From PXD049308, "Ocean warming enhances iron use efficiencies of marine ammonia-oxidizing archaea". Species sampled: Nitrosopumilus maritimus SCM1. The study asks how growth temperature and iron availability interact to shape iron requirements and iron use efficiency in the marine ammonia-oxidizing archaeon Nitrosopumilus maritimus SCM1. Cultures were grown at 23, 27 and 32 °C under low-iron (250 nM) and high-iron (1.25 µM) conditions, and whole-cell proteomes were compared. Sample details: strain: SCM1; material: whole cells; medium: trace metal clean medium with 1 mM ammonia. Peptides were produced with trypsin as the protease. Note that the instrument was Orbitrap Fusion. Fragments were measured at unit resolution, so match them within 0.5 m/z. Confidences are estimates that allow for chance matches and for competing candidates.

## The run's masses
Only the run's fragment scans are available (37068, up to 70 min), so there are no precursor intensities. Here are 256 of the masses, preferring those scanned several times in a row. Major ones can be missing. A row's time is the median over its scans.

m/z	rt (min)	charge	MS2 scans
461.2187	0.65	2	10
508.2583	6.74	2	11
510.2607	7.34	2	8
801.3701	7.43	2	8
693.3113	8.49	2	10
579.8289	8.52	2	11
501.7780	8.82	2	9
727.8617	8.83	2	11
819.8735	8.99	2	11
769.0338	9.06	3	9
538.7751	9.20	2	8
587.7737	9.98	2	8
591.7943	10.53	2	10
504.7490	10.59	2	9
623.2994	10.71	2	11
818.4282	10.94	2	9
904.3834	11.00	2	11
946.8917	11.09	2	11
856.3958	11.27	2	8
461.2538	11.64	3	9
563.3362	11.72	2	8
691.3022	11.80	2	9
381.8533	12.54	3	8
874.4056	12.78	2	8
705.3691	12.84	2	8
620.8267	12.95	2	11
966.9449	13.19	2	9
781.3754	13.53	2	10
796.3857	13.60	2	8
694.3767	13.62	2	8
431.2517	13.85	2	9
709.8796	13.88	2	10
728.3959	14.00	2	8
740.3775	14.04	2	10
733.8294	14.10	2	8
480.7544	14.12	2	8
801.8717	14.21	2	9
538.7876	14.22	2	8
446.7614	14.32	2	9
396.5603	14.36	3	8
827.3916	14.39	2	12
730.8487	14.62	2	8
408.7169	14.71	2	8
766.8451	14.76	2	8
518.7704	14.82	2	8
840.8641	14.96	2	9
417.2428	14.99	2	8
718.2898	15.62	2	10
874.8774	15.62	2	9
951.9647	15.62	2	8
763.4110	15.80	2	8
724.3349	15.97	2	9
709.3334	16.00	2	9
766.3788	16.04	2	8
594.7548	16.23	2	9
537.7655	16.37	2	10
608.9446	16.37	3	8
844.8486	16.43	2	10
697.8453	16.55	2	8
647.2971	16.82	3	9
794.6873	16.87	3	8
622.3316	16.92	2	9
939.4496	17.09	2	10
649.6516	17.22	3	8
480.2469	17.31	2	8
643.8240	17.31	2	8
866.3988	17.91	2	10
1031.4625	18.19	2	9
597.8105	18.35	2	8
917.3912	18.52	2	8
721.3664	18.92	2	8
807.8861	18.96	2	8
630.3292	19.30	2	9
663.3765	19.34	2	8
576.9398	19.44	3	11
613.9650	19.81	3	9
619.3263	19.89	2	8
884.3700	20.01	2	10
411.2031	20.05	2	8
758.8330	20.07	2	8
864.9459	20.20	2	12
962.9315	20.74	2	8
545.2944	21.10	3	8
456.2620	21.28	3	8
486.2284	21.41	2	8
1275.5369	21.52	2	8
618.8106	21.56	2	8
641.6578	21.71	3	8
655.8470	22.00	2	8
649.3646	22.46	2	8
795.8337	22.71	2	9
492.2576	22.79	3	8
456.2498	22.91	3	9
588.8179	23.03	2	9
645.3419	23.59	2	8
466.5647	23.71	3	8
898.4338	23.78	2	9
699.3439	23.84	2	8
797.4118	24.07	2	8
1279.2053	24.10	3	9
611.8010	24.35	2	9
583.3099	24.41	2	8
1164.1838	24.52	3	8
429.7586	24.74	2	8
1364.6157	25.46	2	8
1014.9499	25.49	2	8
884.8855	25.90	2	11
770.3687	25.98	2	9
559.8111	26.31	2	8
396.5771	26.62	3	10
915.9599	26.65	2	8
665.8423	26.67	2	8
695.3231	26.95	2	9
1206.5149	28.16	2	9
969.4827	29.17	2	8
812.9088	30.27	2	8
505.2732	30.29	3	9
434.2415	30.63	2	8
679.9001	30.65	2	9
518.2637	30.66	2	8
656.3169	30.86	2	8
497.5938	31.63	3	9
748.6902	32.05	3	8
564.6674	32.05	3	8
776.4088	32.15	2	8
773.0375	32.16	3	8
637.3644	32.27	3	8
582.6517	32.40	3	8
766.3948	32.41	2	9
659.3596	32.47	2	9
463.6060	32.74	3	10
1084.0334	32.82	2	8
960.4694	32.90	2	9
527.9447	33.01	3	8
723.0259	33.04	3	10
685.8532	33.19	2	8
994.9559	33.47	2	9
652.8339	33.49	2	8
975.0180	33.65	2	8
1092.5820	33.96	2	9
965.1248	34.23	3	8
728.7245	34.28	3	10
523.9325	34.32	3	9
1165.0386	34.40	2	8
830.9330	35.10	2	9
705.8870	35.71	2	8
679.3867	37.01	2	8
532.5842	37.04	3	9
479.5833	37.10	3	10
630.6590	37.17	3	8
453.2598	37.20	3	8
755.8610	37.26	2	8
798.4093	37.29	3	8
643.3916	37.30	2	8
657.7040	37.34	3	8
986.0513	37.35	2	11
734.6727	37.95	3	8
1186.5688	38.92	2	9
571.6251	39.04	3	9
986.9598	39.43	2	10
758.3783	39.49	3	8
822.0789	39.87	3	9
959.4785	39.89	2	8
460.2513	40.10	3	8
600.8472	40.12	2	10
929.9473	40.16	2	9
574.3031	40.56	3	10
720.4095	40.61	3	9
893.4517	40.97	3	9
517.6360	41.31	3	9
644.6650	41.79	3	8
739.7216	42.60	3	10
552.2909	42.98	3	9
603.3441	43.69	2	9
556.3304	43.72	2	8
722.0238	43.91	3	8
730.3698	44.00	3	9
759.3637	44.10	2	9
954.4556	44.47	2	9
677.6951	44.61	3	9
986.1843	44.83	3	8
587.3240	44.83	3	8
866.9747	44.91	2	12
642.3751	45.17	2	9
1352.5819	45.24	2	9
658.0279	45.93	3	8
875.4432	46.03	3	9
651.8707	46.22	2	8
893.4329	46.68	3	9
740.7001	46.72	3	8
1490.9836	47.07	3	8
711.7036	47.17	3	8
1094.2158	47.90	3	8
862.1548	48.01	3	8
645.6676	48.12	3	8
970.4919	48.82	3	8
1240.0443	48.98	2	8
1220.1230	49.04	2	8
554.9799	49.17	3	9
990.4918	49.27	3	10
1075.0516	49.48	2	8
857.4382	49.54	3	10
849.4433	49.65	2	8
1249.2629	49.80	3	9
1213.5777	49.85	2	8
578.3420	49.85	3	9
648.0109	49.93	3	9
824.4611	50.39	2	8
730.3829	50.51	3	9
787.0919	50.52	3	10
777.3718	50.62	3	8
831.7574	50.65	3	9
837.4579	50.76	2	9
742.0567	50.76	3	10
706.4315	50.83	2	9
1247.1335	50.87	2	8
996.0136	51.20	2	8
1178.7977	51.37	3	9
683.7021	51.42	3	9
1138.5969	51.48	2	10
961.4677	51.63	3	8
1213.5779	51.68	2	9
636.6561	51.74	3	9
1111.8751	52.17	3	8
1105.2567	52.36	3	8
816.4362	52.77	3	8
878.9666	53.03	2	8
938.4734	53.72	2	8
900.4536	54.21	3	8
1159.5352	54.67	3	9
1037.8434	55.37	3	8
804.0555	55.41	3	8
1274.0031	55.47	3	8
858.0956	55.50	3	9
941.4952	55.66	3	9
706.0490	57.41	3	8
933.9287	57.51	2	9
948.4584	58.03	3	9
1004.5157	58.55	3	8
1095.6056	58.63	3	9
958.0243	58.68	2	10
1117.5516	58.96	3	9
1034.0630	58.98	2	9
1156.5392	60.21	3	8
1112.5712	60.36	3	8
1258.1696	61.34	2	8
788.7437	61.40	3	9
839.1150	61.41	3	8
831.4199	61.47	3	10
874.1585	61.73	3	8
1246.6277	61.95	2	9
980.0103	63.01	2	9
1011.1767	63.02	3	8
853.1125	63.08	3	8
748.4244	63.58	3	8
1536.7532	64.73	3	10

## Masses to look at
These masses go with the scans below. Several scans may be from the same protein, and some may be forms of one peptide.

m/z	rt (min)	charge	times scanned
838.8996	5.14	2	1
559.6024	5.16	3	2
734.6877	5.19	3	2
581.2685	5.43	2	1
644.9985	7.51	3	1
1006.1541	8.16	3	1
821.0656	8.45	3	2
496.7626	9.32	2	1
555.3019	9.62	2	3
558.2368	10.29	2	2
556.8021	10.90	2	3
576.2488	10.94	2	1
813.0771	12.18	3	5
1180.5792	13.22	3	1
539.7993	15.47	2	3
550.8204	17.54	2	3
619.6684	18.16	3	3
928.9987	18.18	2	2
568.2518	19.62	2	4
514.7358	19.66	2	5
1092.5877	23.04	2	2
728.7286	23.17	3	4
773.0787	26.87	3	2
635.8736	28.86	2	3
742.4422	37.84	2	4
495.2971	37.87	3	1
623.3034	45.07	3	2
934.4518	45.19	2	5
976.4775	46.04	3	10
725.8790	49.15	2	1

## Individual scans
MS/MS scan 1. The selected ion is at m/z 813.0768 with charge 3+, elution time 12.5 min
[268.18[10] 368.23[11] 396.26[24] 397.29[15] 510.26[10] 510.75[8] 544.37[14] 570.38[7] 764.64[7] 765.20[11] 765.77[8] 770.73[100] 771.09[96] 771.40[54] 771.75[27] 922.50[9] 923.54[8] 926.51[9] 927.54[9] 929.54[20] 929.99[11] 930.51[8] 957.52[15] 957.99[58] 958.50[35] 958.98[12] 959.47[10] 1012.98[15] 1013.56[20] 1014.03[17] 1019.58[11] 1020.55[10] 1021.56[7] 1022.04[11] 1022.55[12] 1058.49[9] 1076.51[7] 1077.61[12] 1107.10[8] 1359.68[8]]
Sequences that fit:
  GAPGLQGPTGDKGPQGPPGPTGPPGDK - 90%
Fragment annotation: 368.23 (a5), 396.26 (b5), 510.26 (y11^2), 570.38 (y6), 770.73 (y25^3), 922.50 (y10), 957.52 (y21^2), 1019.58 (y11), 1058.49 (y12-H2O), 1076.51 (y12)

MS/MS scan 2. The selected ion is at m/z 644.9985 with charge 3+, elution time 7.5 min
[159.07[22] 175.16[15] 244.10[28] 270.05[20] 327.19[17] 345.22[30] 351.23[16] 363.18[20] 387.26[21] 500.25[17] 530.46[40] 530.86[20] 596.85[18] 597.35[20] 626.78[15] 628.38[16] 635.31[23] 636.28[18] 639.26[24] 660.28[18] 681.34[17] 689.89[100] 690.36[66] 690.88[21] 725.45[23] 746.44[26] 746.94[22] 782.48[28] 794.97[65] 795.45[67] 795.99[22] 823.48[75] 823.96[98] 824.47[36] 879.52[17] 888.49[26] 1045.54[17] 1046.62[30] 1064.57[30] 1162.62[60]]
Sequences that fit:
  GTEGPIGEKGPQGPQGPAGAK - 99%
Fragment annotation: 159.07 (b2), 327.19 (b4-H2O), 345.22 (b4), 363.18 (y8^2), 500.25 (y6), 530.46 (y17^3), 596.85 (y13^2), 628.38 (y7), 639.26 (precursor-H2O^3), 689.89 (y15^2), 725.45 (y8), 782.48 (y9), 823.48 (y18^2), 1064.57 (y12)

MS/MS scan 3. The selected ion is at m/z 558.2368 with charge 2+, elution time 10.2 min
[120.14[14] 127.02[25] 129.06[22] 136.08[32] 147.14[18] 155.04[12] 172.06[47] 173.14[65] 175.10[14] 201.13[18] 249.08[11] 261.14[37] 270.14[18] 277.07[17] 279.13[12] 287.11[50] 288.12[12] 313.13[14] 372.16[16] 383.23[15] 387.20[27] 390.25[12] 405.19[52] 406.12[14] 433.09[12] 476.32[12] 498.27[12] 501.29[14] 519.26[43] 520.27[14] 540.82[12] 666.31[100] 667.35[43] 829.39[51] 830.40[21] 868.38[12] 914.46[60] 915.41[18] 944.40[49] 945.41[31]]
Sequences that fit:
  GNDYFEENK - 99%
Fragment annotation: 120.14 (imm. F), 129.06 (y1-H2O), 136.08 (imm. Y), 147.14 (y1), 155.04 (b2-NH3), 172.06 (b2), 261.14 (y2), 270.14 (b3-NH3), 287.11 (b3), 372.16 (y3-H2O), 390.25 (y3), 433.09 (b4-NH3), 501.29 (y4-H2O), 519.26 (y4), 520.27 (y4 iso1), 666.31 (y5), 667.35 (y5 iso1), 829.39 (y6), 830.40 (y6 iso1), 944.40 (y7), 945.41 (y7 iso1)

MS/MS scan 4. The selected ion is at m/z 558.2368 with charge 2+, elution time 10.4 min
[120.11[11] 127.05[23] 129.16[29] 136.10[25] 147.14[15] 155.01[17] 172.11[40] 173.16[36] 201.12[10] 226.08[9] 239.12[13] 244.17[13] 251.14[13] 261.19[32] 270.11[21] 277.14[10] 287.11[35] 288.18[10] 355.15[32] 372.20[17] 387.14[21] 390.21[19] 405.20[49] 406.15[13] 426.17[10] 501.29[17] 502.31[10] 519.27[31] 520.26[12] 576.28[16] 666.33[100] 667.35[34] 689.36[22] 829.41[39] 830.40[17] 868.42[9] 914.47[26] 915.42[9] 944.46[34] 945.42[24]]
The same precursor as scan 3 and at about the same time. The peaks in common include scan 3's b3, y1, y2, y3, y4, y5, y6 and y7.
Sequences that fit:
  GNDYFEENK - 99%
Fragment annotation: 120.11 (imm. F), 129.16 (y1-H2O), 136.10 (imm. Y), 147.14 (y1), 155.01 (b2-NH3), 172.11 (b2), 244.17 (y2-NH3), 261.19 (y2), 270.11 (b3-NH3), 287.11 (b3), 372.20 (y3-H2O), 390.21 (y3), 501.29 (y4-H2O), 519.27 (y4), 520.26 (y4 iso1), 666.33 (y5), 667.35 (y5 iso1), 829.41 (y6), 830.40 (y6 iso1), 944.46 (y7), 945.42 (y7 iso1)

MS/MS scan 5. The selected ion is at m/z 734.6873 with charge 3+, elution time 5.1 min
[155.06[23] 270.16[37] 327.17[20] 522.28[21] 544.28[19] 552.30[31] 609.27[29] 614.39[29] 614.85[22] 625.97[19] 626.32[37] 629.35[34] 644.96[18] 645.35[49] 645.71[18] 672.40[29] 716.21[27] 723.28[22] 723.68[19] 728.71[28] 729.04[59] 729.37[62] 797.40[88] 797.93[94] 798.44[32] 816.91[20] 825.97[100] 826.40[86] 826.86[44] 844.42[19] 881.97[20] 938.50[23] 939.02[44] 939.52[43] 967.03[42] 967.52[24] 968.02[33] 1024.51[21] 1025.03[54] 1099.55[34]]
Sequences that fit:
  GPDGPQGPPGDKGPTGDKGPAGDK - 90%
Fragment annotation: 155.06 (b2), 270.16 (b3), 327.17 (b4), 544.28 (y6), 552.30 (b6 or b12^2), 609.27 (b7), 614.39 (y13^2), 626.32 (y20^3), 629.35 (b14^2), 645.35 (y21^3), 672.40 (y7), 729.04 (precursor-H2O^3), 797.40 (y17^2), 816.91 (y18-H2O^2), 825.97 (y18^2), 844.42 (y9), 938.50 (y20^2), 967.03 (y21^2), 1024.51 (y22^2 or y11-H2O), 1099.55 (y12)

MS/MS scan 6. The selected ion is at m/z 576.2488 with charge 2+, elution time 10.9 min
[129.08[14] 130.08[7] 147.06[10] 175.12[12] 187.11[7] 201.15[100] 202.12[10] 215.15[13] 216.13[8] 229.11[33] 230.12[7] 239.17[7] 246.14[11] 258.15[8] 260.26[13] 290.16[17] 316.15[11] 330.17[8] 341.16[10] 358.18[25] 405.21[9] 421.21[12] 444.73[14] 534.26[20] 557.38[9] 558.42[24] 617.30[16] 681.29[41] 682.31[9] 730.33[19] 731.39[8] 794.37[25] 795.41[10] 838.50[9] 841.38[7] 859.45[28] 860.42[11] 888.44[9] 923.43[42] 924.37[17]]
Sequences that fit:
  DIEIM[Oxidation]EDDR - 99%
Fragment annotation: 175.12 (y1), 201.15 (a2), 229.11 (b2), 290.16 (y2), 330.17 (a3), 341.16 (y5^2 or b3-NH3), 358.18 (b3), 405.21 (y3), 534.26 (y4), 681.29 (y5), 682.31 (y5 iso1), 794.37 (y6), 795.41 (y6 iso1), 923.43 (y7), 924.37 (y7 iso1)

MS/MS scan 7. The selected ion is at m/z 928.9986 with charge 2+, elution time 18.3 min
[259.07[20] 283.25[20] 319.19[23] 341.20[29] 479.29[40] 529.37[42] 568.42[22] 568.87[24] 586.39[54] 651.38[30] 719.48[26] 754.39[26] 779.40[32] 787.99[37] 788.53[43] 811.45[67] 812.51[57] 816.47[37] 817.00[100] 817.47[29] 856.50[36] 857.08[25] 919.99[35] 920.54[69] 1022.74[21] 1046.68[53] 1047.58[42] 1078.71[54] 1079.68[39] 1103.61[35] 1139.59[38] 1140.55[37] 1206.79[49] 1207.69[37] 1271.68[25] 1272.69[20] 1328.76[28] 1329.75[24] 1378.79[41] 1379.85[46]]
Sequences that fit:
  GPAGPVGDKGPIGPAGPLGDK - 99%
Fragment annotation: 283.25 (b4), 319.19 (y3), 479.29 (b6), 529.37 (y5), 568.42 (y6-H2O), 586.39 (y6), 651.38 (b8), 754.39 (y8), 779.40 (b9), 787.99 (y17^2), 811.45 (y9), 816.47 (y18^2), 919.99 (precursor-H2O^2), 1046.68 (b12), 1047.58 (b12 iso1), 1078.71 (y12), 1079.68 (y12 iso1), 1103.61 (b13), 1206.79 (y13), 1207.69 (y13 iso1), 1271.68 (b15), 1272.69 (b15 iso1), 1328.76 (b16), 1329.75 (b16 iso1), 1378.79 (y15)

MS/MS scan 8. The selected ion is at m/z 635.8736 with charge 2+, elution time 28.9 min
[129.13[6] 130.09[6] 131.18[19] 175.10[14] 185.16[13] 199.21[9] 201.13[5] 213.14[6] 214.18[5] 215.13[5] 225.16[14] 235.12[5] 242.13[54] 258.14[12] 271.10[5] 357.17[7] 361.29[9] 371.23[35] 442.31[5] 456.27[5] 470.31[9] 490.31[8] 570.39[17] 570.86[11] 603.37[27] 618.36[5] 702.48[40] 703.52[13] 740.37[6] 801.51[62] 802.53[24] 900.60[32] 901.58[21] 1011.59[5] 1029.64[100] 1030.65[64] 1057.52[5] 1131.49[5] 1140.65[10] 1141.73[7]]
Sequences that fit:
  IQEVVVLESVR - 99%
Fragment annotation: 175.10 (y1), 225.16 (b2-NH3), 242.13 (b2), 361.29 (y3), 371.23 (b3), 442.31 (a4), 470.31 (b4), 490.31 (y4), 570.39 (y10-H2O^2), 603.37 (y5), 702.48 (y6), 703.52 (y6 iso1), 801.51 (y7), 802.53 (y7 iso1), 900.60 (y8), 901.58 (y8 iso1), 1011.59 (y9-H2O), 1029.64 (y9), 1030.65 (y9 iso1), 1140.65 (y10-NH3), 1141.73 (y10-NH3 iso1)

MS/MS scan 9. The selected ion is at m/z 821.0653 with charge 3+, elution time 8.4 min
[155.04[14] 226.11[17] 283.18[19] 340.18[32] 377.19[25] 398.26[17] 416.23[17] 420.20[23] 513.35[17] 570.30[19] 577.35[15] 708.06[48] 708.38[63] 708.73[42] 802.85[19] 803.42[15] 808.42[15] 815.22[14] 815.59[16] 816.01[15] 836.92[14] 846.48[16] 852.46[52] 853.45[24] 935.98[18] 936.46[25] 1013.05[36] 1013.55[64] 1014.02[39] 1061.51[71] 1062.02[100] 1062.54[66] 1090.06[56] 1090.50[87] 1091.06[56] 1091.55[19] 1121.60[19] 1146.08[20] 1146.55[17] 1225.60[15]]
Sequences that fit:
  GPQGPPGPTGPPGDKGPDGPQGPPGDK - 99%
Fragment annotation: 155.04 (b2), 283.18 (b3), 340.18 (b4), 398.26 (y4-H2O or y8^2), 416.23 (y4), 420.20 (b5-NH3), 513.35 (y5), 570.30 (y6), 708.38 (y23^3), 808.42 (y17^2), 815.22 (precursor-H2O^3), 836.92 (y18^2), 846.48 (b10), 852.46 (y9), 853.45 (y9 iso1), 935.98 (y20^2), 1013.05 (y22^2), 1061.51 (y23^2), 1090.50 (y24^2), 1121.60 (y12)

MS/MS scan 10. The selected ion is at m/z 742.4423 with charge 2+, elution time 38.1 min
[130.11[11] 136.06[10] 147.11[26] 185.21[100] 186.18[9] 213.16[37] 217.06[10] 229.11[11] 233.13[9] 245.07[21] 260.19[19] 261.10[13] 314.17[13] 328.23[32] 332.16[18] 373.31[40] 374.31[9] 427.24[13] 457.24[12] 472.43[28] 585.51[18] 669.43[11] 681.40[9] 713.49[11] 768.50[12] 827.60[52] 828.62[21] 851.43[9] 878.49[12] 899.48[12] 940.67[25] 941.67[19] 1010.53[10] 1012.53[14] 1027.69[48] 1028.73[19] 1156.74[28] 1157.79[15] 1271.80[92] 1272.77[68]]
Sequences that fit:
  VLDESINQIVLIK - 99%
Fragment annotation: 130.11 (y1-NH3), 147.11 (y1), 185.21 (a2), 213.16 (b2), 260.19 (y2), 328.23 (b3), 373.31 (y3), 374.31 (y3 iso1), 457.24 (b4), 472.43 (y4), 585.51 (y5), 713.49 (y6), 827.60 (y7), 828.62 (y7 iso1), 899.48 (b8), 940.67 (y8), 941.67 (y8 iso1), 1012.53 (b9), 1027.69 (y9), 1028.73 (y9 iso1), 1156.74 (y10), 1157.79 (y10 iso1), 1271.80 (y11), 1272.77 (y11 iso1)

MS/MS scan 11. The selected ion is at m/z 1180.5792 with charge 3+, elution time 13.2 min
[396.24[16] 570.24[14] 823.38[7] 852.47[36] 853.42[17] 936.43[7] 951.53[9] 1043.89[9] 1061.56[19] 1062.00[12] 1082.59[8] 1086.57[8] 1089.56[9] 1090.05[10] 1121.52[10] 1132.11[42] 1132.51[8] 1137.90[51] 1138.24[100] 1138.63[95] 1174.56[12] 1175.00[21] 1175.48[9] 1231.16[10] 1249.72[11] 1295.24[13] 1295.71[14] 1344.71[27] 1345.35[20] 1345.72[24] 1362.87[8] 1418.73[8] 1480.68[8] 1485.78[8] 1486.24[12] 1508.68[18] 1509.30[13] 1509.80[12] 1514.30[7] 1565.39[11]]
Relative to scan 9, this peptide measures about 1078.54 Da heavier. Recurring here: that scan's y6, y9, y12, y20^2, y23^2 and y24^2. Moved by the same mass: that scan's b4 to 1418.73 (b16 here).
Sequences that fit:
  GAPGLQGPTGDKGPQGPPGPTGPPGDKGPDGPQGPPGDK - 90%
Fragment annotation: 396.24 (b5), 570.24 (y6), 852.47 (y9), 853.42 (y9 iso1), 936.43 (y20^2), 951.53 (b11), 1062.00 (y23^2), 1086.57 (y35^3), 1090.05 (y24^2), 1121.52 (y12), 1132.11 (b38^3), 1138.24 (y37^3), 1174.56 (precursor-H2O^3), 1231.16 (y27^2), 1249.72 (y13), 1295.24 (y28^2), 1344.71 (b30^2 or b15-NH3), 1418.73 (b16), 1480.68 (y32^2), 1485.78 (b33^2), 1508.68 (y33^2), 1514.30 (b34^2)

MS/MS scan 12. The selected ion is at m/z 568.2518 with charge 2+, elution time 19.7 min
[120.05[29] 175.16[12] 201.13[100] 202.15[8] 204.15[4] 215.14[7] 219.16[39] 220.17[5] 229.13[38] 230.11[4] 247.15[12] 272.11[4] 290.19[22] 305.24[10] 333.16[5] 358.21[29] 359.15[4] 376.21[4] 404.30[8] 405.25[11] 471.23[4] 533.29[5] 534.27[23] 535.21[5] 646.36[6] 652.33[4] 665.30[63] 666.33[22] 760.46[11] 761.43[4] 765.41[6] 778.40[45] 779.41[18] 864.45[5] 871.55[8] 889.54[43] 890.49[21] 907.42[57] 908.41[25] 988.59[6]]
Relative to scan 6, the neutral mass is about 15.99 Da lighter. The peaks in common include scan 6's b2, b3, y1, y2, y3 and y4. Moved by the same mass: scan 6's y5 to 665.30, y6 to 778.40, y7 to 907.42.
Sequences that fit:
  DIEIMEDDR - 99%
Fragment annotation: 175.16 (y1), 201.13 (a2), 229.13 (b2), 272.11 (y2-H2O), 290.19 (y2), 333.16 (y5^2), 358.21 (b3), 359.15 (b3 iso1), 405.25 (y3), 471.23 (b4), 534.27 (y4), 535.21 (y4 iso1), 665.30 (y5), 666.33 (y5 iso1), 760.46 (y6-H2O), 778.40 (y6), 779.41 (y6 iso1), 907.42 (y7), 908.41 (y7 iso1)

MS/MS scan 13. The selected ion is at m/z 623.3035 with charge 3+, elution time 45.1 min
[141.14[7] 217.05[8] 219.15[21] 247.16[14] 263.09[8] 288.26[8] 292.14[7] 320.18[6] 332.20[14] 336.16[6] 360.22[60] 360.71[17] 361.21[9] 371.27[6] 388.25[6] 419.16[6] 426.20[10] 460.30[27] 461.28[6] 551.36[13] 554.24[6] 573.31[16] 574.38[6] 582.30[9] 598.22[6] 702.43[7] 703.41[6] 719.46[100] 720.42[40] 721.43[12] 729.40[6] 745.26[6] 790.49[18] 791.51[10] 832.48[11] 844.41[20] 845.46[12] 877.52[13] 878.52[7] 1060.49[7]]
Sequences that fit:
  VFGDYFDFSAPAYQIK - 99%
Fragment annotation: 219.15 (a2), 247.16 (b2), 360.22 (y6^2), 371.27 (y3-NH3), 388.25 (y3), 419.16 (b4), 551.36 (y4), 554.24 (a5), 582.30 (b5), 702.43 (y6-NH3), 719.46 (y6), 720.42 (y6 iso1), 729.40 (b6), 790.49 (y7), 791.51 (y7 iso1), 844.41 (b7), 845.46 (b7 iso1), 877.52 (y8), 878.52 (y8 iso1), 1060.49 (b9-H2O)

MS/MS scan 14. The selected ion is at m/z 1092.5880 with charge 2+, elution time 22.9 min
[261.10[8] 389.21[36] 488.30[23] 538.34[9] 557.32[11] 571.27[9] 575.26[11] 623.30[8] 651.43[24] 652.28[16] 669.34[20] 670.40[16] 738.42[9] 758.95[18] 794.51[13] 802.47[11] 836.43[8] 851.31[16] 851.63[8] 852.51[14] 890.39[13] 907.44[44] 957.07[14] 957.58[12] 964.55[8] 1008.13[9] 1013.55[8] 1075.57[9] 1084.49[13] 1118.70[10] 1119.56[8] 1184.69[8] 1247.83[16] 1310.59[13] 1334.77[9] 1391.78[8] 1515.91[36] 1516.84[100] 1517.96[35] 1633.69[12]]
Sequences that fit:
  GLSGPTGVPGDKGPIGPPGPIGEK - 90%
Fragment annotation: 651.43 (b8-H2O), 669.34 (b8), 738.42 (a9), 794.51 (y8), 836.43 (y18^2), 851.63 (y9), 964.55 (y10), 1118.70 (y12), 1119.56 (y12 iso1), 1515.91 (y16)

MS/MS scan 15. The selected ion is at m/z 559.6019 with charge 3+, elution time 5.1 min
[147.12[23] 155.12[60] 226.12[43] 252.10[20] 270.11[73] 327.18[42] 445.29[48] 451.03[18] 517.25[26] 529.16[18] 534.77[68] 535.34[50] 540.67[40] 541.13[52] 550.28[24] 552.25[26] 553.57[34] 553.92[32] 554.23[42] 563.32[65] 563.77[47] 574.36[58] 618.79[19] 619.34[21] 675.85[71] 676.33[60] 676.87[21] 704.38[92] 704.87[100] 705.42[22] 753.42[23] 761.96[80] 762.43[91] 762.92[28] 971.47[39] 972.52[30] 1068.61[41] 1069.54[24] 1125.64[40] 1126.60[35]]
Relative to scan 5, the neutral mass is about 525.26 Da lighter. Shared peaks include that scan's b2, b3 and b4. Moved by the same mass, divided by the ion's charge: scan 5's y7 to 147.12 (y1 here), y12 to 574.36 (y6 here), y17^2 to 534.77 (y11^2 here), y18^2 to 563.32 (y12^2 here), y20^2 to 675.85 (y14^2 here).
Sequences that fit:
  GPDGPQGPPGDKGPTGDK - 99%
Fragment annotation: 147.12 (y1), 155.12 (b2), 252.10 (b3-H2O), 270.11 (b3), 327.18 (b4), 451.03 (y14^3), 517.25 (y5), 534.77 (y11^2), 540.67 (y17^3), 552.25 (b6), 553.57 (precursor-H2O^3), 563.32 (y12^2), 574.36 (y6), 618.79 (y13-NH3^2 or y13-H2O^2), 675.85 (y14^2), 704.38 (y15^2), 761.96 (y16^2), 971.47 (y10), 972.52 (y10 iso1), 1068.61 (y11), 1069.54 (y11 iso1), 1125.64 (y12), 1126.60 (y12 iso1)

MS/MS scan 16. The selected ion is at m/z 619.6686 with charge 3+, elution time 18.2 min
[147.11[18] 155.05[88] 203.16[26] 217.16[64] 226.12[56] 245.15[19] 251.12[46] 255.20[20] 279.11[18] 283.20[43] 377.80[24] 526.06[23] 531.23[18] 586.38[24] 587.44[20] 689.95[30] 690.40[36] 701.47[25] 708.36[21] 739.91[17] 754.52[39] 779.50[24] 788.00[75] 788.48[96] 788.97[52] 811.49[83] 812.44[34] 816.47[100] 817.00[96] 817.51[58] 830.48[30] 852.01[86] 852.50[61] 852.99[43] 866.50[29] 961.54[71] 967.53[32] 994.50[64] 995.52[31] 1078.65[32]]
Same neutral mass as scan 7, in a different charge state and at about the same time. Recurring here: scan 7's b4, b9, y6, y8, y9, y12, y17^2 and y18^2.
Sequences that fit:
  GPAGPVGDKGPIGPAGPLGDK - 90%
Fragment annotation: 147.11 (y1), 155.05 (b2), 226.12 (b3), 245.15 (y2-NH3), 255.20 (a4), 283.20 (b4), 377.80 (y8^2), 526.06 (y17^3), 586.38 (y6), 689.95 (y15^2), 754.52 (y8), 779.50 (b9), 788.00 (y17^2), 811.49 (y9), 812.44 (y9 iso1), 816.47 (y18^2), 852.01 (y19^2), 1078.65 (y12)

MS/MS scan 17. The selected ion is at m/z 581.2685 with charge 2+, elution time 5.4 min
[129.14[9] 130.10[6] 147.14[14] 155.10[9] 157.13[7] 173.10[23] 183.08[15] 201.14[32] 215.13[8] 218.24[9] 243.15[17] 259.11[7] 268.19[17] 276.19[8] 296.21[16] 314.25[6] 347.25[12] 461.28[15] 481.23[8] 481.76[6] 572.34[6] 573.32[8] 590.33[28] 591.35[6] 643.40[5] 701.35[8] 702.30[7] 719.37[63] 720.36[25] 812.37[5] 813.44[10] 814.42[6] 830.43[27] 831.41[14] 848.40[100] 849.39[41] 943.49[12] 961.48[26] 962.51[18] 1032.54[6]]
Sequences that fit:
  EAIEEENAEK - 99%
Fragment annotation: 129.14 (y1-H2O), 147.14 (y1), 173.10 (a2), 183.08 (b2-H2O), 201.14 (b2), 259.11 (y2-NH3), 276.19 (y2), 296.21 (b3-H2O), 314.25 (b3), 347.25 (y3), 461.28 (y4), 481.23 (y8^2), 573.32 (y5-NH3), 590.33 (y5), 591.35 (y5 iso1), 719.37 (y6), 720.36 (y6 iso1), 830.43 (y7-H2O), 848.40 (y7), 849.39 (y7 iso1), 943.49 (y8-H2O), 961.48 (y8), 962.51 (y8 iso1), 1032.54 (y9)

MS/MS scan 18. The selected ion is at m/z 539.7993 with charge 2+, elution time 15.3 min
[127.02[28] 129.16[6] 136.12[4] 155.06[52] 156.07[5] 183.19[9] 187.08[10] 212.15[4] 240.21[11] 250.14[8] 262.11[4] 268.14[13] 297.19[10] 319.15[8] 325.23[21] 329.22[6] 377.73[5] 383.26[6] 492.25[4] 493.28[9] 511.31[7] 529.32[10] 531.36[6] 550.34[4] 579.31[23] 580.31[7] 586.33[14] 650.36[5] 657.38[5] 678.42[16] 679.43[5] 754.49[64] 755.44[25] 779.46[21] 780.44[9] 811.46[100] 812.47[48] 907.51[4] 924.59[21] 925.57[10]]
Against scan 7, the neutral mass is about 778.40 Da lighter. The peaks in common include scan 7's y3, y5, y6, y8 and y9. Moved by the same mass: that scan's b12 to 268.14 (b3 here), b13 to 325.23 (b4 here), b15 to 493.28 (b6 here), b16 to 550.34 (b7 here).
Sequences that fit:
  GPIGPAGPLGDK - 99%
Fragment annotation: 127.02 (a2), 129.16 (y1-H2O), 155.06 (b2), 240.21 (a3), 250.14 (b3-H2O), 262.11 (y2), 268.14 (b3), 297.19 (a4), 319.15 (y3), 325.23 (b4), 329.22 (y7^2), 377.73 (y8^2), 493.28 (b6), 529.32 (y5), 550.34 (b7), 586.33 (y6), 657.38 (y7), 754.49 (y8), 755.44 (y8 iso1), 811.46 (y9), 812.47 (y9 iso1), 907.51 (y10-NH3), 924.59 (y10), 925.57 (y10 iso1)

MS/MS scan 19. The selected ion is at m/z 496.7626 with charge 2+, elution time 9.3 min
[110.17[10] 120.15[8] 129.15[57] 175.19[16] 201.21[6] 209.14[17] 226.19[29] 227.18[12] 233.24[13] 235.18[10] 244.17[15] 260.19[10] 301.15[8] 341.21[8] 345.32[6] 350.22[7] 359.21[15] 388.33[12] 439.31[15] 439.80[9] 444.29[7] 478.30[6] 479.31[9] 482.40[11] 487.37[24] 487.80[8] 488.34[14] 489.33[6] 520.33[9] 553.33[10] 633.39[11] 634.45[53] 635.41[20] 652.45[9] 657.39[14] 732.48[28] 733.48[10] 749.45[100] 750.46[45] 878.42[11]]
Sequences that fit:
  DKDFVNVR - 99%
Fragment annotation: 120.15 (imm. F), 175.19 (y1), 226.19 (b2-H2O), 244.17 (b2), 341.21 (b3-H2O), 359.21 (b3), 388.33 (y3), 439.31 (y7^2), 478.30 (a4), 487.37 (y4), 487.80 (precursor-H2O^2), 634.45 (y5), 635.41 (y5 iso1), 732.48 (y6-NH3), 733.48 (y6-NH3 iso1), 749.45 (y6), 750.46 (y6 iso1)

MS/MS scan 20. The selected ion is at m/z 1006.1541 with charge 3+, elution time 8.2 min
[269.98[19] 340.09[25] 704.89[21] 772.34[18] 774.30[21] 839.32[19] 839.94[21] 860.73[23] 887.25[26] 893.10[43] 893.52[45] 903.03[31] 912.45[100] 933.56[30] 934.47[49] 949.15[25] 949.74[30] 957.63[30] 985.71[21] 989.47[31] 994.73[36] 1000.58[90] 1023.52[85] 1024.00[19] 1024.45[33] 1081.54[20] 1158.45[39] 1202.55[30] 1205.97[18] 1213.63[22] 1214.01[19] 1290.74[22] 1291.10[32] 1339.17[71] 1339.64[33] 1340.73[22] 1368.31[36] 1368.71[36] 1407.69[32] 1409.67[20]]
Relative to scan 9, this peptide measures about 555.27 Da heavier. The peaks in common include scan 9's b4. Shifted by that mass, divided by the ion's charge: that scan's y9 to 1407.69 (y15 here), y20^2 to 1214.01 (y26^2 here), y22^2 to 1291.10 (y28^2 here), y23^2 to 1339.17 (y29^2 here), y23^3 to 893.52 (y29^3 here).
Sequences that fit:
  GPQGPPGPTGPPGDKGPDGPQGPPGDKGPTGDK - 90%
Fragment annotation: 340.09 (b4), 772.34 (b9-NH3), 839.32 (y18^2), 893.52 (y29^3), 903.03 (y19^2), 912.45 (y30^3), 957.63 (b32^3), 989.47 (y21^2), 1000.58 (precursor-H2O^3), 1023.52 (b23^2), 1158.45 (b26^2), 1214.01 (y26^2), 1291.10 (y28^2), 1339.17 (y29^2), 1407.69 (y15)

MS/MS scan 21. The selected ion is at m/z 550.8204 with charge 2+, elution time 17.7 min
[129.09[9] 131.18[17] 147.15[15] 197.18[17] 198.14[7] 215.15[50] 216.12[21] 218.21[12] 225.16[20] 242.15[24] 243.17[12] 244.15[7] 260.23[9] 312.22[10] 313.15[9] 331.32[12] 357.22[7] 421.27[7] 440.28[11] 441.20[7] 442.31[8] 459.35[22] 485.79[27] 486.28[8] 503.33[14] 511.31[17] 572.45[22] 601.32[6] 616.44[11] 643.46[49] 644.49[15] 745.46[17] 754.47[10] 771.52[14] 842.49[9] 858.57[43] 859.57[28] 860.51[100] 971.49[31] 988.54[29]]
Sequences that fit:
  ELSQAIQIAK - 99%
Fragment annotation: 129.09 (y1-H2O), 147.15 (y1), 215.15 (a2), 218.21 (y2), 225.16 (b2-H2O), 243.17 (b2), 312.22 (b3-H2O), 331.32 (y3), 440.28 (b4-H2O), 442.31 (y4-NH3), 459.35 (y4), 486.28 (y9^2), 511.31 (b5-H2O), 572.45 (y5), 643.46 (y6), 644.49 (y6 iso1), 754.47 (y7-NH3), 771.52 (y7), 858.57 (y8), 859.57 (y8 iso1), 971.49 (y9)

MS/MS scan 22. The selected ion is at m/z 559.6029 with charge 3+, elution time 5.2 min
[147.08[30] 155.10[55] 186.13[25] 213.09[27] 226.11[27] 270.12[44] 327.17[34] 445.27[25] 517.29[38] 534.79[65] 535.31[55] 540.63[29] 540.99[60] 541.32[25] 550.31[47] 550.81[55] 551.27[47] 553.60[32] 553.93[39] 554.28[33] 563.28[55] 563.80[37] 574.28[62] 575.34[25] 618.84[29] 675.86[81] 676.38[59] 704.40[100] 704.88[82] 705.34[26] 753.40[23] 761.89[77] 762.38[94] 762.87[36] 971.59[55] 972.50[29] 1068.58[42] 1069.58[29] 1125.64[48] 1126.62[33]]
The same precursor as scan 15 and at about the same time. Recurring here: scan 15's y11, y11^2, y12, y12^2, y14^2, y15^2, y16^2 and y17^3.
Sequences that fit:
  GPDGPQGPPGDKGPTGDK - 99%
Fragment annotation: 147.08 (y1), 155.10 (b2), 213.09 (b5^2), 270.12 (b3), 327.17 (b4), 445.27 (y14-H2O^3 or y14-NH3^3), 517.29 (y5), 534.79 (y11^2), 540.99 (y17^3), 553.93 (precursor-H2O^3), 563.28 (y12^2), 574.28 (y6), 575.34 (y6 iso1), 675.86 (y14^2), 704.40 (y15^2), 761.89 (y16^2), 971.59 (y10), 972.50 (y10 iso1), 1068.58 (y11), 1069.58 (y11 iso1), 1125.64 (y12), 1126.62 (y12 iso1)

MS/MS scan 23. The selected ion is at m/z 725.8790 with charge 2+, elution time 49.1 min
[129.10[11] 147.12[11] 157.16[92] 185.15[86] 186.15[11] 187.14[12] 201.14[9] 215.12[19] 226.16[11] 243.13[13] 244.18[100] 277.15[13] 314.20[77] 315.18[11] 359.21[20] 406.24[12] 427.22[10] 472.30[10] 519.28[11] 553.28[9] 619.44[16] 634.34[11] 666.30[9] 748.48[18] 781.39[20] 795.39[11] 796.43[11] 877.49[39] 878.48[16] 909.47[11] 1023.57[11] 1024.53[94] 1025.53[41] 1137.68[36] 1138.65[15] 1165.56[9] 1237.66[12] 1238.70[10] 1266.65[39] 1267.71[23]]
Sequences that fit:
  AIEIFEEFIDPK - 99%
Fragment annotation: 129.10 (y1-H2O), 147.12 (y1), 157.16 (a2), 185.15 (b2), 226.16 (y2-H2O), 244.18 (y2), 314.20 (b3), 359.21 (y3), 427.22 (b4), 472.30 (y4), 619.44 (y5), 748.48 (y6), 877.49 (y7), 878.48 (y7 iso1), 1024.53 (y8), 1025.53 (y8 iso1), 1137.68 (y9), 1138.65 (y9 iso1), 1266.65 (y10), 1267.71 (y10 iso1)

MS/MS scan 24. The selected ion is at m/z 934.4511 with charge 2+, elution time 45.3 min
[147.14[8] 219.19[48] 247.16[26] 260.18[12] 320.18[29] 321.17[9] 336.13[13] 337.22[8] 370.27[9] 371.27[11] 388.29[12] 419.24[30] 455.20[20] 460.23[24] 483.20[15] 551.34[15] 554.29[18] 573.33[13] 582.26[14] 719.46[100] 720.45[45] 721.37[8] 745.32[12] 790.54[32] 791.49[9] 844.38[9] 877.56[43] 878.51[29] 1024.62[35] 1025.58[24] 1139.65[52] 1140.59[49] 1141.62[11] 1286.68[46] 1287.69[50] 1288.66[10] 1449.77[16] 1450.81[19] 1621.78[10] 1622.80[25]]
The same neutral mass as scan 13, in a different charge state and at about the same time. Shared peaks include scan 13's b4, b5, b7, y3, y4, y6, y7 and y8.
Sequences that fit:
  VFGDYFDFSAPAYQIK - 99%
Fragment annotation: 147.14 (y1), 219.19 (a2), 247.16 (b2), 260.18 (y2), 370.27 (y3-H2O), 371.27 (y3-NH3), 388.29 (y3), 419.24 (b4), 551.34 (y4), 554.29 (a5), 582.26 (b5), 719.46 (y6), 720.45 (y6 iso1), 790.54 (y7), 791.49 (y7 iso1), 844.38 (b7), 877.56 (y8), 878.51 (y8 iso1), 1024.62 (y9), 1025.58 (y9 iso1), 1139.65 (y10), 1286.68 (y11), 1449.77 (y12), 1621.78 (y14)

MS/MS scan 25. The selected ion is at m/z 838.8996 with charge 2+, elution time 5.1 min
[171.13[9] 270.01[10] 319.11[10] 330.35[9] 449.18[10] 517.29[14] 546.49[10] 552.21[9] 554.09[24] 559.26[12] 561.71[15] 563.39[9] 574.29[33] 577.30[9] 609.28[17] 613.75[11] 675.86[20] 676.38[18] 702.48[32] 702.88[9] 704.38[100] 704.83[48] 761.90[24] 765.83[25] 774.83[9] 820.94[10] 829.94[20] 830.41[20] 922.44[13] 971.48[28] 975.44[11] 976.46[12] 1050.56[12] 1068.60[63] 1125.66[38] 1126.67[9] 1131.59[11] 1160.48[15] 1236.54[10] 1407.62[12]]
Same neutral mass as scan 15, in a different charge state and at about the same time. Recurring here: scan 15's y6, y10, y11, y12, y12^2, y14^2, y15^2 and y16^2.
Sequences that fit:
  GPDGPQGPPGDKGPTGDK - 99%
Fragment annotation: 270.01 (b3), 319.11 (y3), 517.29 (y5), 552.21 (b6), 563.39 (y12^2), 574.29 (y6), 609.28 (b7), 675.86 (y14^2), 702.48 (y7), 704.38 (y15^2), 761.90 (y16^2), 765.83 (b17^2), 829.94 (precursor-H2O^2), 971.48 (y10), 975.44 (b11), 1050.56 (y11-H2O), 1068.60 (y11), 1125.66 (y12), 1126.67 (y12 iso1), 1160.48 (b13), 1236.54 (y13-NH3), 1407.62 (y15)

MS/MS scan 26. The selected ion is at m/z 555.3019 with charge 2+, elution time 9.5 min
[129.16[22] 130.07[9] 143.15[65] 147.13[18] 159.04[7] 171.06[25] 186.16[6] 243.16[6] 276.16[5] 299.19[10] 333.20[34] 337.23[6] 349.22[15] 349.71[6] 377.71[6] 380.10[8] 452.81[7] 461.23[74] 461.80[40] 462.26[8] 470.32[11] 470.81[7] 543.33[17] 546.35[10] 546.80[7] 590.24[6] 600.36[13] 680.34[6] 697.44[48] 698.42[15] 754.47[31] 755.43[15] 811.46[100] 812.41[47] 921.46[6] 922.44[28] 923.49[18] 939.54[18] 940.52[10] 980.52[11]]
Sequences that fit:
  GIQGGPGPIGEK - 99%
Fragment annotation: 129.16 (y1-H2O), 143.15 (a2), 147.13 (y1), 171.06 (b2), 276.16 (y2), 299.19 (b3), 333.20 (y3), 349.22 (y7^2), 377.71 (y8^2), 461.23 (y10-H2O^2), 470.32 (y10^2), 543.33 (y5), 546.35 (precursor-H2O^2), 600.36 (y6), 680.34 (y7-NH3), 697.44 (y7), 698.42 (y7 iso1), 754.47 (y8), 755.43 (y8 iso1), 811.46 (y9), 812.41 (y9 iso1), 921.46 (y10-H2O), 922.44 (y10-NH3), 923.49 (y10-NH3 iso1), 939.54 (y10), 940.52 (y10 iso1)

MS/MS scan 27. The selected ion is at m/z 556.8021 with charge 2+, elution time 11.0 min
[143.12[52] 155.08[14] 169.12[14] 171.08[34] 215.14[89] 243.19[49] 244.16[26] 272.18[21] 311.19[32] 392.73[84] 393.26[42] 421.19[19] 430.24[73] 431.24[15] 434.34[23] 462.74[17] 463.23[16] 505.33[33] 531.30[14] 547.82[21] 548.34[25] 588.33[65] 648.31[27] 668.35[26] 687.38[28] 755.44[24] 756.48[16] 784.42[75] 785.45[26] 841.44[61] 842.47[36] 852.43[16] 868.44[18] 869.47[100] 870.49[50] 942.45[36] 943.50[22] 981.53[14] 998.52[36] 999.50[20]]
Sequences that fit:
  GLTGPVGTPGEK - 99%
Fragment annotation: 143.12 (a2), 171.08 (b2), 272.18 (b3), 311.19 (b4-H2O), 392.73 (y8^2), 421.19 (y9^2), 430.24 (y4), 431.24 (y4 iso1), 462.74 (y10-H2O^2), 531.30 (y5), 547.82 (precursor-H2O^2), 588.33 (y6), 687.38 (y7), 784.42 (y8), 785.45 (y8 iso1), 841.44 (y9), 842.47 (y9 iso1), 942.45 (y10), 943.50 (y10 iso1)

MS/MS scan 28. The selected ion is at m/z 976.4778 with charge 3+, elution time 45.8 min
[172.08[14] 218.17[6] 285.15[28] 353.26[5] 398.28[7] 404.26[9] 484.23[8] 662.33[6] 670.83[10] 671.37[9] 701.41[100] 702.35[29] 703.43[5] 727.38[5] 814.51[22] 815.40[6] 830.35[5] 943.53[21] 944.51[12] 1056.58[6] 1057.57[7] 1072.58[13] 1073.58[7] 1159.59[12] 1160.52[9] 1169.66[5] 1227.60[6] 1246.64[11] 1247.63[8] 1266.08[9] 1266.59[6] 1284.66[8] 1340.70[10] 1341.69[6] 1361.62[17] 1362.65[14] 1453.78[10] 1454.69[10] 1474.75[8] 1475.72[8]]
Sequences that fit:
  GNLLGFDQHMNLLLDSSEEIPAEGEAK - 99%
Fragment annotation: 172.08 (b2), 218.17 (y2), 285.15 (b3), 398.28 (b4), 404.26 (y4), 670.83 (b12^2), 701.41 (y7), 702.35 (y7 iso1), 727.38 (b13^2), 814.51 (y8), 815.40 (y8 iso1), 943.53 (y9), 944.51 (y9 iso1), 1057.57 (b19^2), 1072.58 (y10), 1073.58 (y10 iso1), 1159.59 (y11), 1160.52 (y11 iso1), 1227.60 (b11), 1246.64 (y12), 1247.63 (y12 iso1), 1266.08 (y23^2), 1340.70 (b12), 1341.69 (b12 iso1), 1361.62 (y13), 1362.65 (y13 iso1), 1453.78 (b13), 1454.69 (b13 iso1), 1474.75 (y14), 1475.72 (y14 iso1)

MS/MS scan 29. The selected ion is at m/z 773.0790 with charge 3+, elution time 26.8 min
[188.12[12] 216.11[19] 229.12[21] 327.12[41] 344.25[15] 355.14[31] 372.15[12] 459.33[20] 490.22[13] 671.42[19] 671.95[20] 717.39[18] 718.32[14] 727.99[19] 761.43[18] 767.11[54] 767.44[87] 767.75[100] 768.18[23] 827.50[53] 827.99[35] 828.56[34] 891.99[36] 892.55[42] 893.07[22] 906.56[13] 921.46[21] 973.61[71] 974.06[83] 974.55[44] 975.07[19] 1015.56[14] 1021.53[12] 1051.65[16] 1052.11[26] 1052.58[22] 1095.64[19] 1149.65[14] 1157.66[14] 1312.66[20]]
Sequences that fit:
  QSGVYEAQIAIVGSRPSDAQIK - 90%
Fragment annotation: 188.12 (a2), 216.11 (b2), 344.25 (a4), 355.14 (b4-NH3), 372.15 (b4), 459.33 (y4), 671.42 (y13^2), 717.39 (b7-H2O), 727.99 (y14^2), 767.44 (precursor-H2O^3), 827.50 (y16^2), 891.99 (y17^2), 921.46 (b18-NH3^2 or b18-H2O^2), 973.61 (y18^2), 1051.65 (y20^2), 1157.66 (y11)

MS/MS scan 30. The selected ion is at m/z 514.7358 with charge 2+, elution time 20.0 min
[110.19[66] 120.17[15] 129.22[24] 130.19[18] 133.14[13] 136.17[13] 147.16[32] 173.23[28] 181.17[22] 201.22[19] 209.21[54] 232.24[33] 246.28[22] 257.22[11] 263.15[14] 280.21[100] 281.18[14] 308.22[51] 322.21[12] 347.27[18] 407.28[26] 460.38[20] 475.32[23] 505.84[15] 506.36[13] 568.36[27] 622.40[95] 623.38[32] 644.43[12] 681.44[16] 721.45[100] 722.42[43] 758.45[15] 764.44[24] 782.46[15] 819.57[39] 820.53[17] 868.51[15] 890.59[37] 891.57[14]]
Sequences that fit:
  C[Carbamidomethyl]FVFQDGR - 99%
Fragment annotation: 120.17 (imm. F), 133.14 (a1), 232.24 (y2), 280.21 (a2), 308.22 (b2), 347.27 (y3), 407.28 (b3), 475.32 (y4), 505.84 (precursor-H2O^2), 622.40 (y5), 623.38 (y5 iso1), 721.45 (y6), 722.42 (y6 iso1), 868.51 (y7)

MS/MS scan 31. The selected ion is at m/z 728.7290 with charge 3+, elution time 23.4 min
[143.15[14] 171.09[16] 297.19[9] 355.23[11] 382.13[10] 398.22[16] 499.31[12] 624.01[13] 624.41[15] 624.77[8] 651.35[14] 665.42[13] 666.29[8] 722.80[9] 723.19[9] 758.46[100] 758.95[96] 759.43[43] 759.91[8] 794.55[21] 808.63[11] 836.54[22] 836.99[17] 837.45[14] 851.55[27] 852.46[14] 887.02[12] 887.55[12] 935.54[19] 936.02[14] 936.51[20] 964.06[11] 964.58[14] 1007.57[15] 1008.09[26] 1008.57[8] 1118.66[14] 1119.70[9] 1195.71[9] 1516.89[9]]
Same neutral mass as scan 14, at another charge and at about the same time. Shared peaks include that scan's y8, y9, y10, y12 and y18^2.
Sequences that fit:
  GLSGPTGVPGDKGPIGPPGPIGEK - 90%
Fragment annotation: 143.15 (a2), 171.09 (b2), 297.19 (b4-H2O), 398.22 (y8^2), 624.01 (y13^2), 651.35 (b8-H2O), 722.80 (precursor-H2O^3), 758.46 (y16^2), 794.55 (y8), 836.54 (y18^2), 851.55 (y9), 852.46 (y9 iso1), 887.02 (y19^2), 935.54 (y20^2), 964.06 (y21^2), 964.58 (y10), 1007.57 (y22^2), 1118.66 (y12), 1119.70 (y12 iso1)

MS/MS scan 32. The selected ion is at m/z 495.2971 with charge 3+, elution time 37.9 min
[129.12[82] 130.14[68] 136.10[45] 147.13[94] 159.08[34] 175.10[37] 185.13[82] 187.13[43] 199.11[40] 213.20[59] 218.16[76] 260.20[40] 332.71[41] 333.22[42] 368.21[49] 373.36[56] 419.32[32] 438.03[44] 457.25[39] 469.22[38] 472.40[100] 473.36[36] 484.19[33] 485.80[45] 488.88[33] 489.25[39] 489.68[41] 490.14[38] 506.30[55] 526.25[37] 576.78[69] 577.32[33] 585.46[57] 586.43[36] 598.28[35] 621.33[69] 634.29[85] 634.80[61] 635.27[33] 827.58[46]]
The same neutral mass as scan 10, at another charge and at about the same time. The peaks in common include that scan's b2, b4, y1, y2, y3, y4, y5 and y7.
Sequences that fit:
  VLDESINQIVLIK - 99%
Fragment annotation: 129.12 (y1-H2O), 147.13 (y1), 185.13 (a2), 213.20 (b2), 260.20 (y2), 373.36 (y3), 457.25 (b4), 472.40 (y4), 473.36 (y4 iso1), 489.68 (precursor-H2O^3), 585.46 (y5), 827.58 (y7)

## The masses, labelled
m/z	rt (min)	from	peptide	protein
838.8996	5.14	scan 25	GPDGPQGPPGDKGPTGDK	Collagen triple helix repeat (A9A489)
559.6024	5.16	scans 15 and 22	GPDGPQGPPGDKGPTGDK	Collagen triple helix repeat (A9A489)
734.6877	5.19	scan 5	GPDGPQGPPGDKGPTGDKGPAGDK	Collagen triple helix repeat (A9A489)
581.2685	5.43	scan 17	EAIEEENAEK	Tetratricopeptide TPR_2 repeat protein (A9A488)
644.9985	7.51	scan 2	GTEGPIGEKGPQGPQGPAGAK	Collagen triple helix repeat (A9A489)
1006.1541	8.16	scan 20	GPQGPPGPTGPPGDKGPDGPQGPPGDKGPTGDK	Collagen triple helix repeat (A9A489)
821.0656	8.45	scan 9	GPQGPPGPTGPPGDKGPDGPQGPPGDK	Collagen triple helix repeat (A9A489)
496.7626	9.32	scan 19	DKDFVNVR	Tetratricopeptide TPR_2 repeat protein (A9A488)
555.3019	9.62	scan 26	GIQGGPGPIGEK	Collagen triple helix repeat (A9A489)
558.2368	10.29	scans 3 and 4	GNDYFEENK	Tetratricopeptide TPR_2 repeat protein (A9A488)
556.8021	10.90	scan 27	GLTGPVGTPGEK	Collagen triple helix repeat (A9A489)
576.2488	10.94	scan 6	DIEIM[Oxidation]EDDR	Protein-disulfide isomerase (A9A269)
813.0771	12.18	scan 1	GAPGLQGPTGDKGPQGPPGPTGPPGDK	Collagen triple helix repeat (A9A489)
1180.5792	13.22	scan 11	GAPGLQGPTGDKGPQGPPGPTGPPGDKGPDGPQGPPGDK	Collagen triple helix repeat (A9A489)
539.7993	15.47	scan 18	GPIGPAGPLGDK	Collagen triple helix repeat (A9A489)
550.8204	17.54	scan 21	ELSQAIQIAK	Tetratricopeptide TPR_2 repeat protein (A9A488)
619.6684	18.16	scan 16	GPAGPVGDKGPIGPAGPLGDK	Collagen triple helix repeat (A9A489)
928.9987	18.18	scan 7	GPAGPVGDKGPIGPAGPLGDK	Collagen triple helix repeat (A9A489)
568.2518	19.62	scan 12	DIEIMEDDR	Protein-disulfide isomerase (A9A269)
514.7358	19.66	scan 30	C[Carbamidomethyl]FVFQDGR	Protein-disulfide isomerase (A9A269)
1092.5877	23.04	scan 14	GLSGPTGVPGDKGPIGPPGPIGEK	Collagen triple helix repeat (A9A489)
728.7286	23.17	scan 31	GLSGPTGVPGDKGPIGPPGPIGEK	Collagen triple helix repeat (A9A489)
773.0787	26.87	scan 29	QSGVYEAQIAIVGSRPSDAQIK	Collagen triple helix repeat (A9A489)
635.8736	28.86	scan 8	IQEVVVLESVR	Tetratricopeptide TPR_2 repeat protein (A9A488)
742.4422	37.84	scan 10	VLDESINQIVLIK	Putative snRNP Sm-like protein (A9A2Y9)
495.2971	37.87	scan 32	VLDESINQIVLIK	Putative snRNP Sm-like protein (A9A2Y9)
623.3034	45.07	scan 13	VFGDYFDFSAPAYQIK	Protein-disulfide isomerase (A9A269)
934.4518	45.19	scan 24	VFGDYFDFSAPAYQIK	Protein-disulfide isomerase (A9A269)
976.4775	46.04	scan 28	GNLLGFDQHMNLLLDSSEEIPAEGEAK	Putative snRNP Sm-like protein (A9A2Y9)
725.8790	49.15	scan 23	AIEIFEEFIDPK	Tetratricopeptide TPR_2 repeat protein (A9A488)

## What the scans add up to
- Scans 1, 2, 5, 7, 9, 11, 14, 15, 16, 18, 20, 22, 25, 26, 27, 29 and 31: 13 peptides of Collagen triple helix repeat (Nmar_0682, A9A489). These scans cover residues 17-38, 146-196, 290-301, 314-370 and 374-394 of its 542 residues.
- Scans 3, 4, 8, 17, 19, 21 and 23: 6 peptides of Tetratricopeptide TPR_2 repeat protein (Nmar_0681, A9A488). These scans cover residues 178-185, 193-203, 285-316 and 344-352 of its 375 residues.
- Scans 6, 12, 13, 24 and 30: 3 peptides of Protein-disulfide isomerase (Nmar_0884, A9A269). These scans cover residues 80-95, 133-140 and 164-172 of its 199 residues.
- Scans 10, 28 and 32: 2 peptides of Putative snRNP Sm-like protein (Nmar_0221, A9A2Y9). These scans cover residues 9-21 and 30-56 of its 78 residues.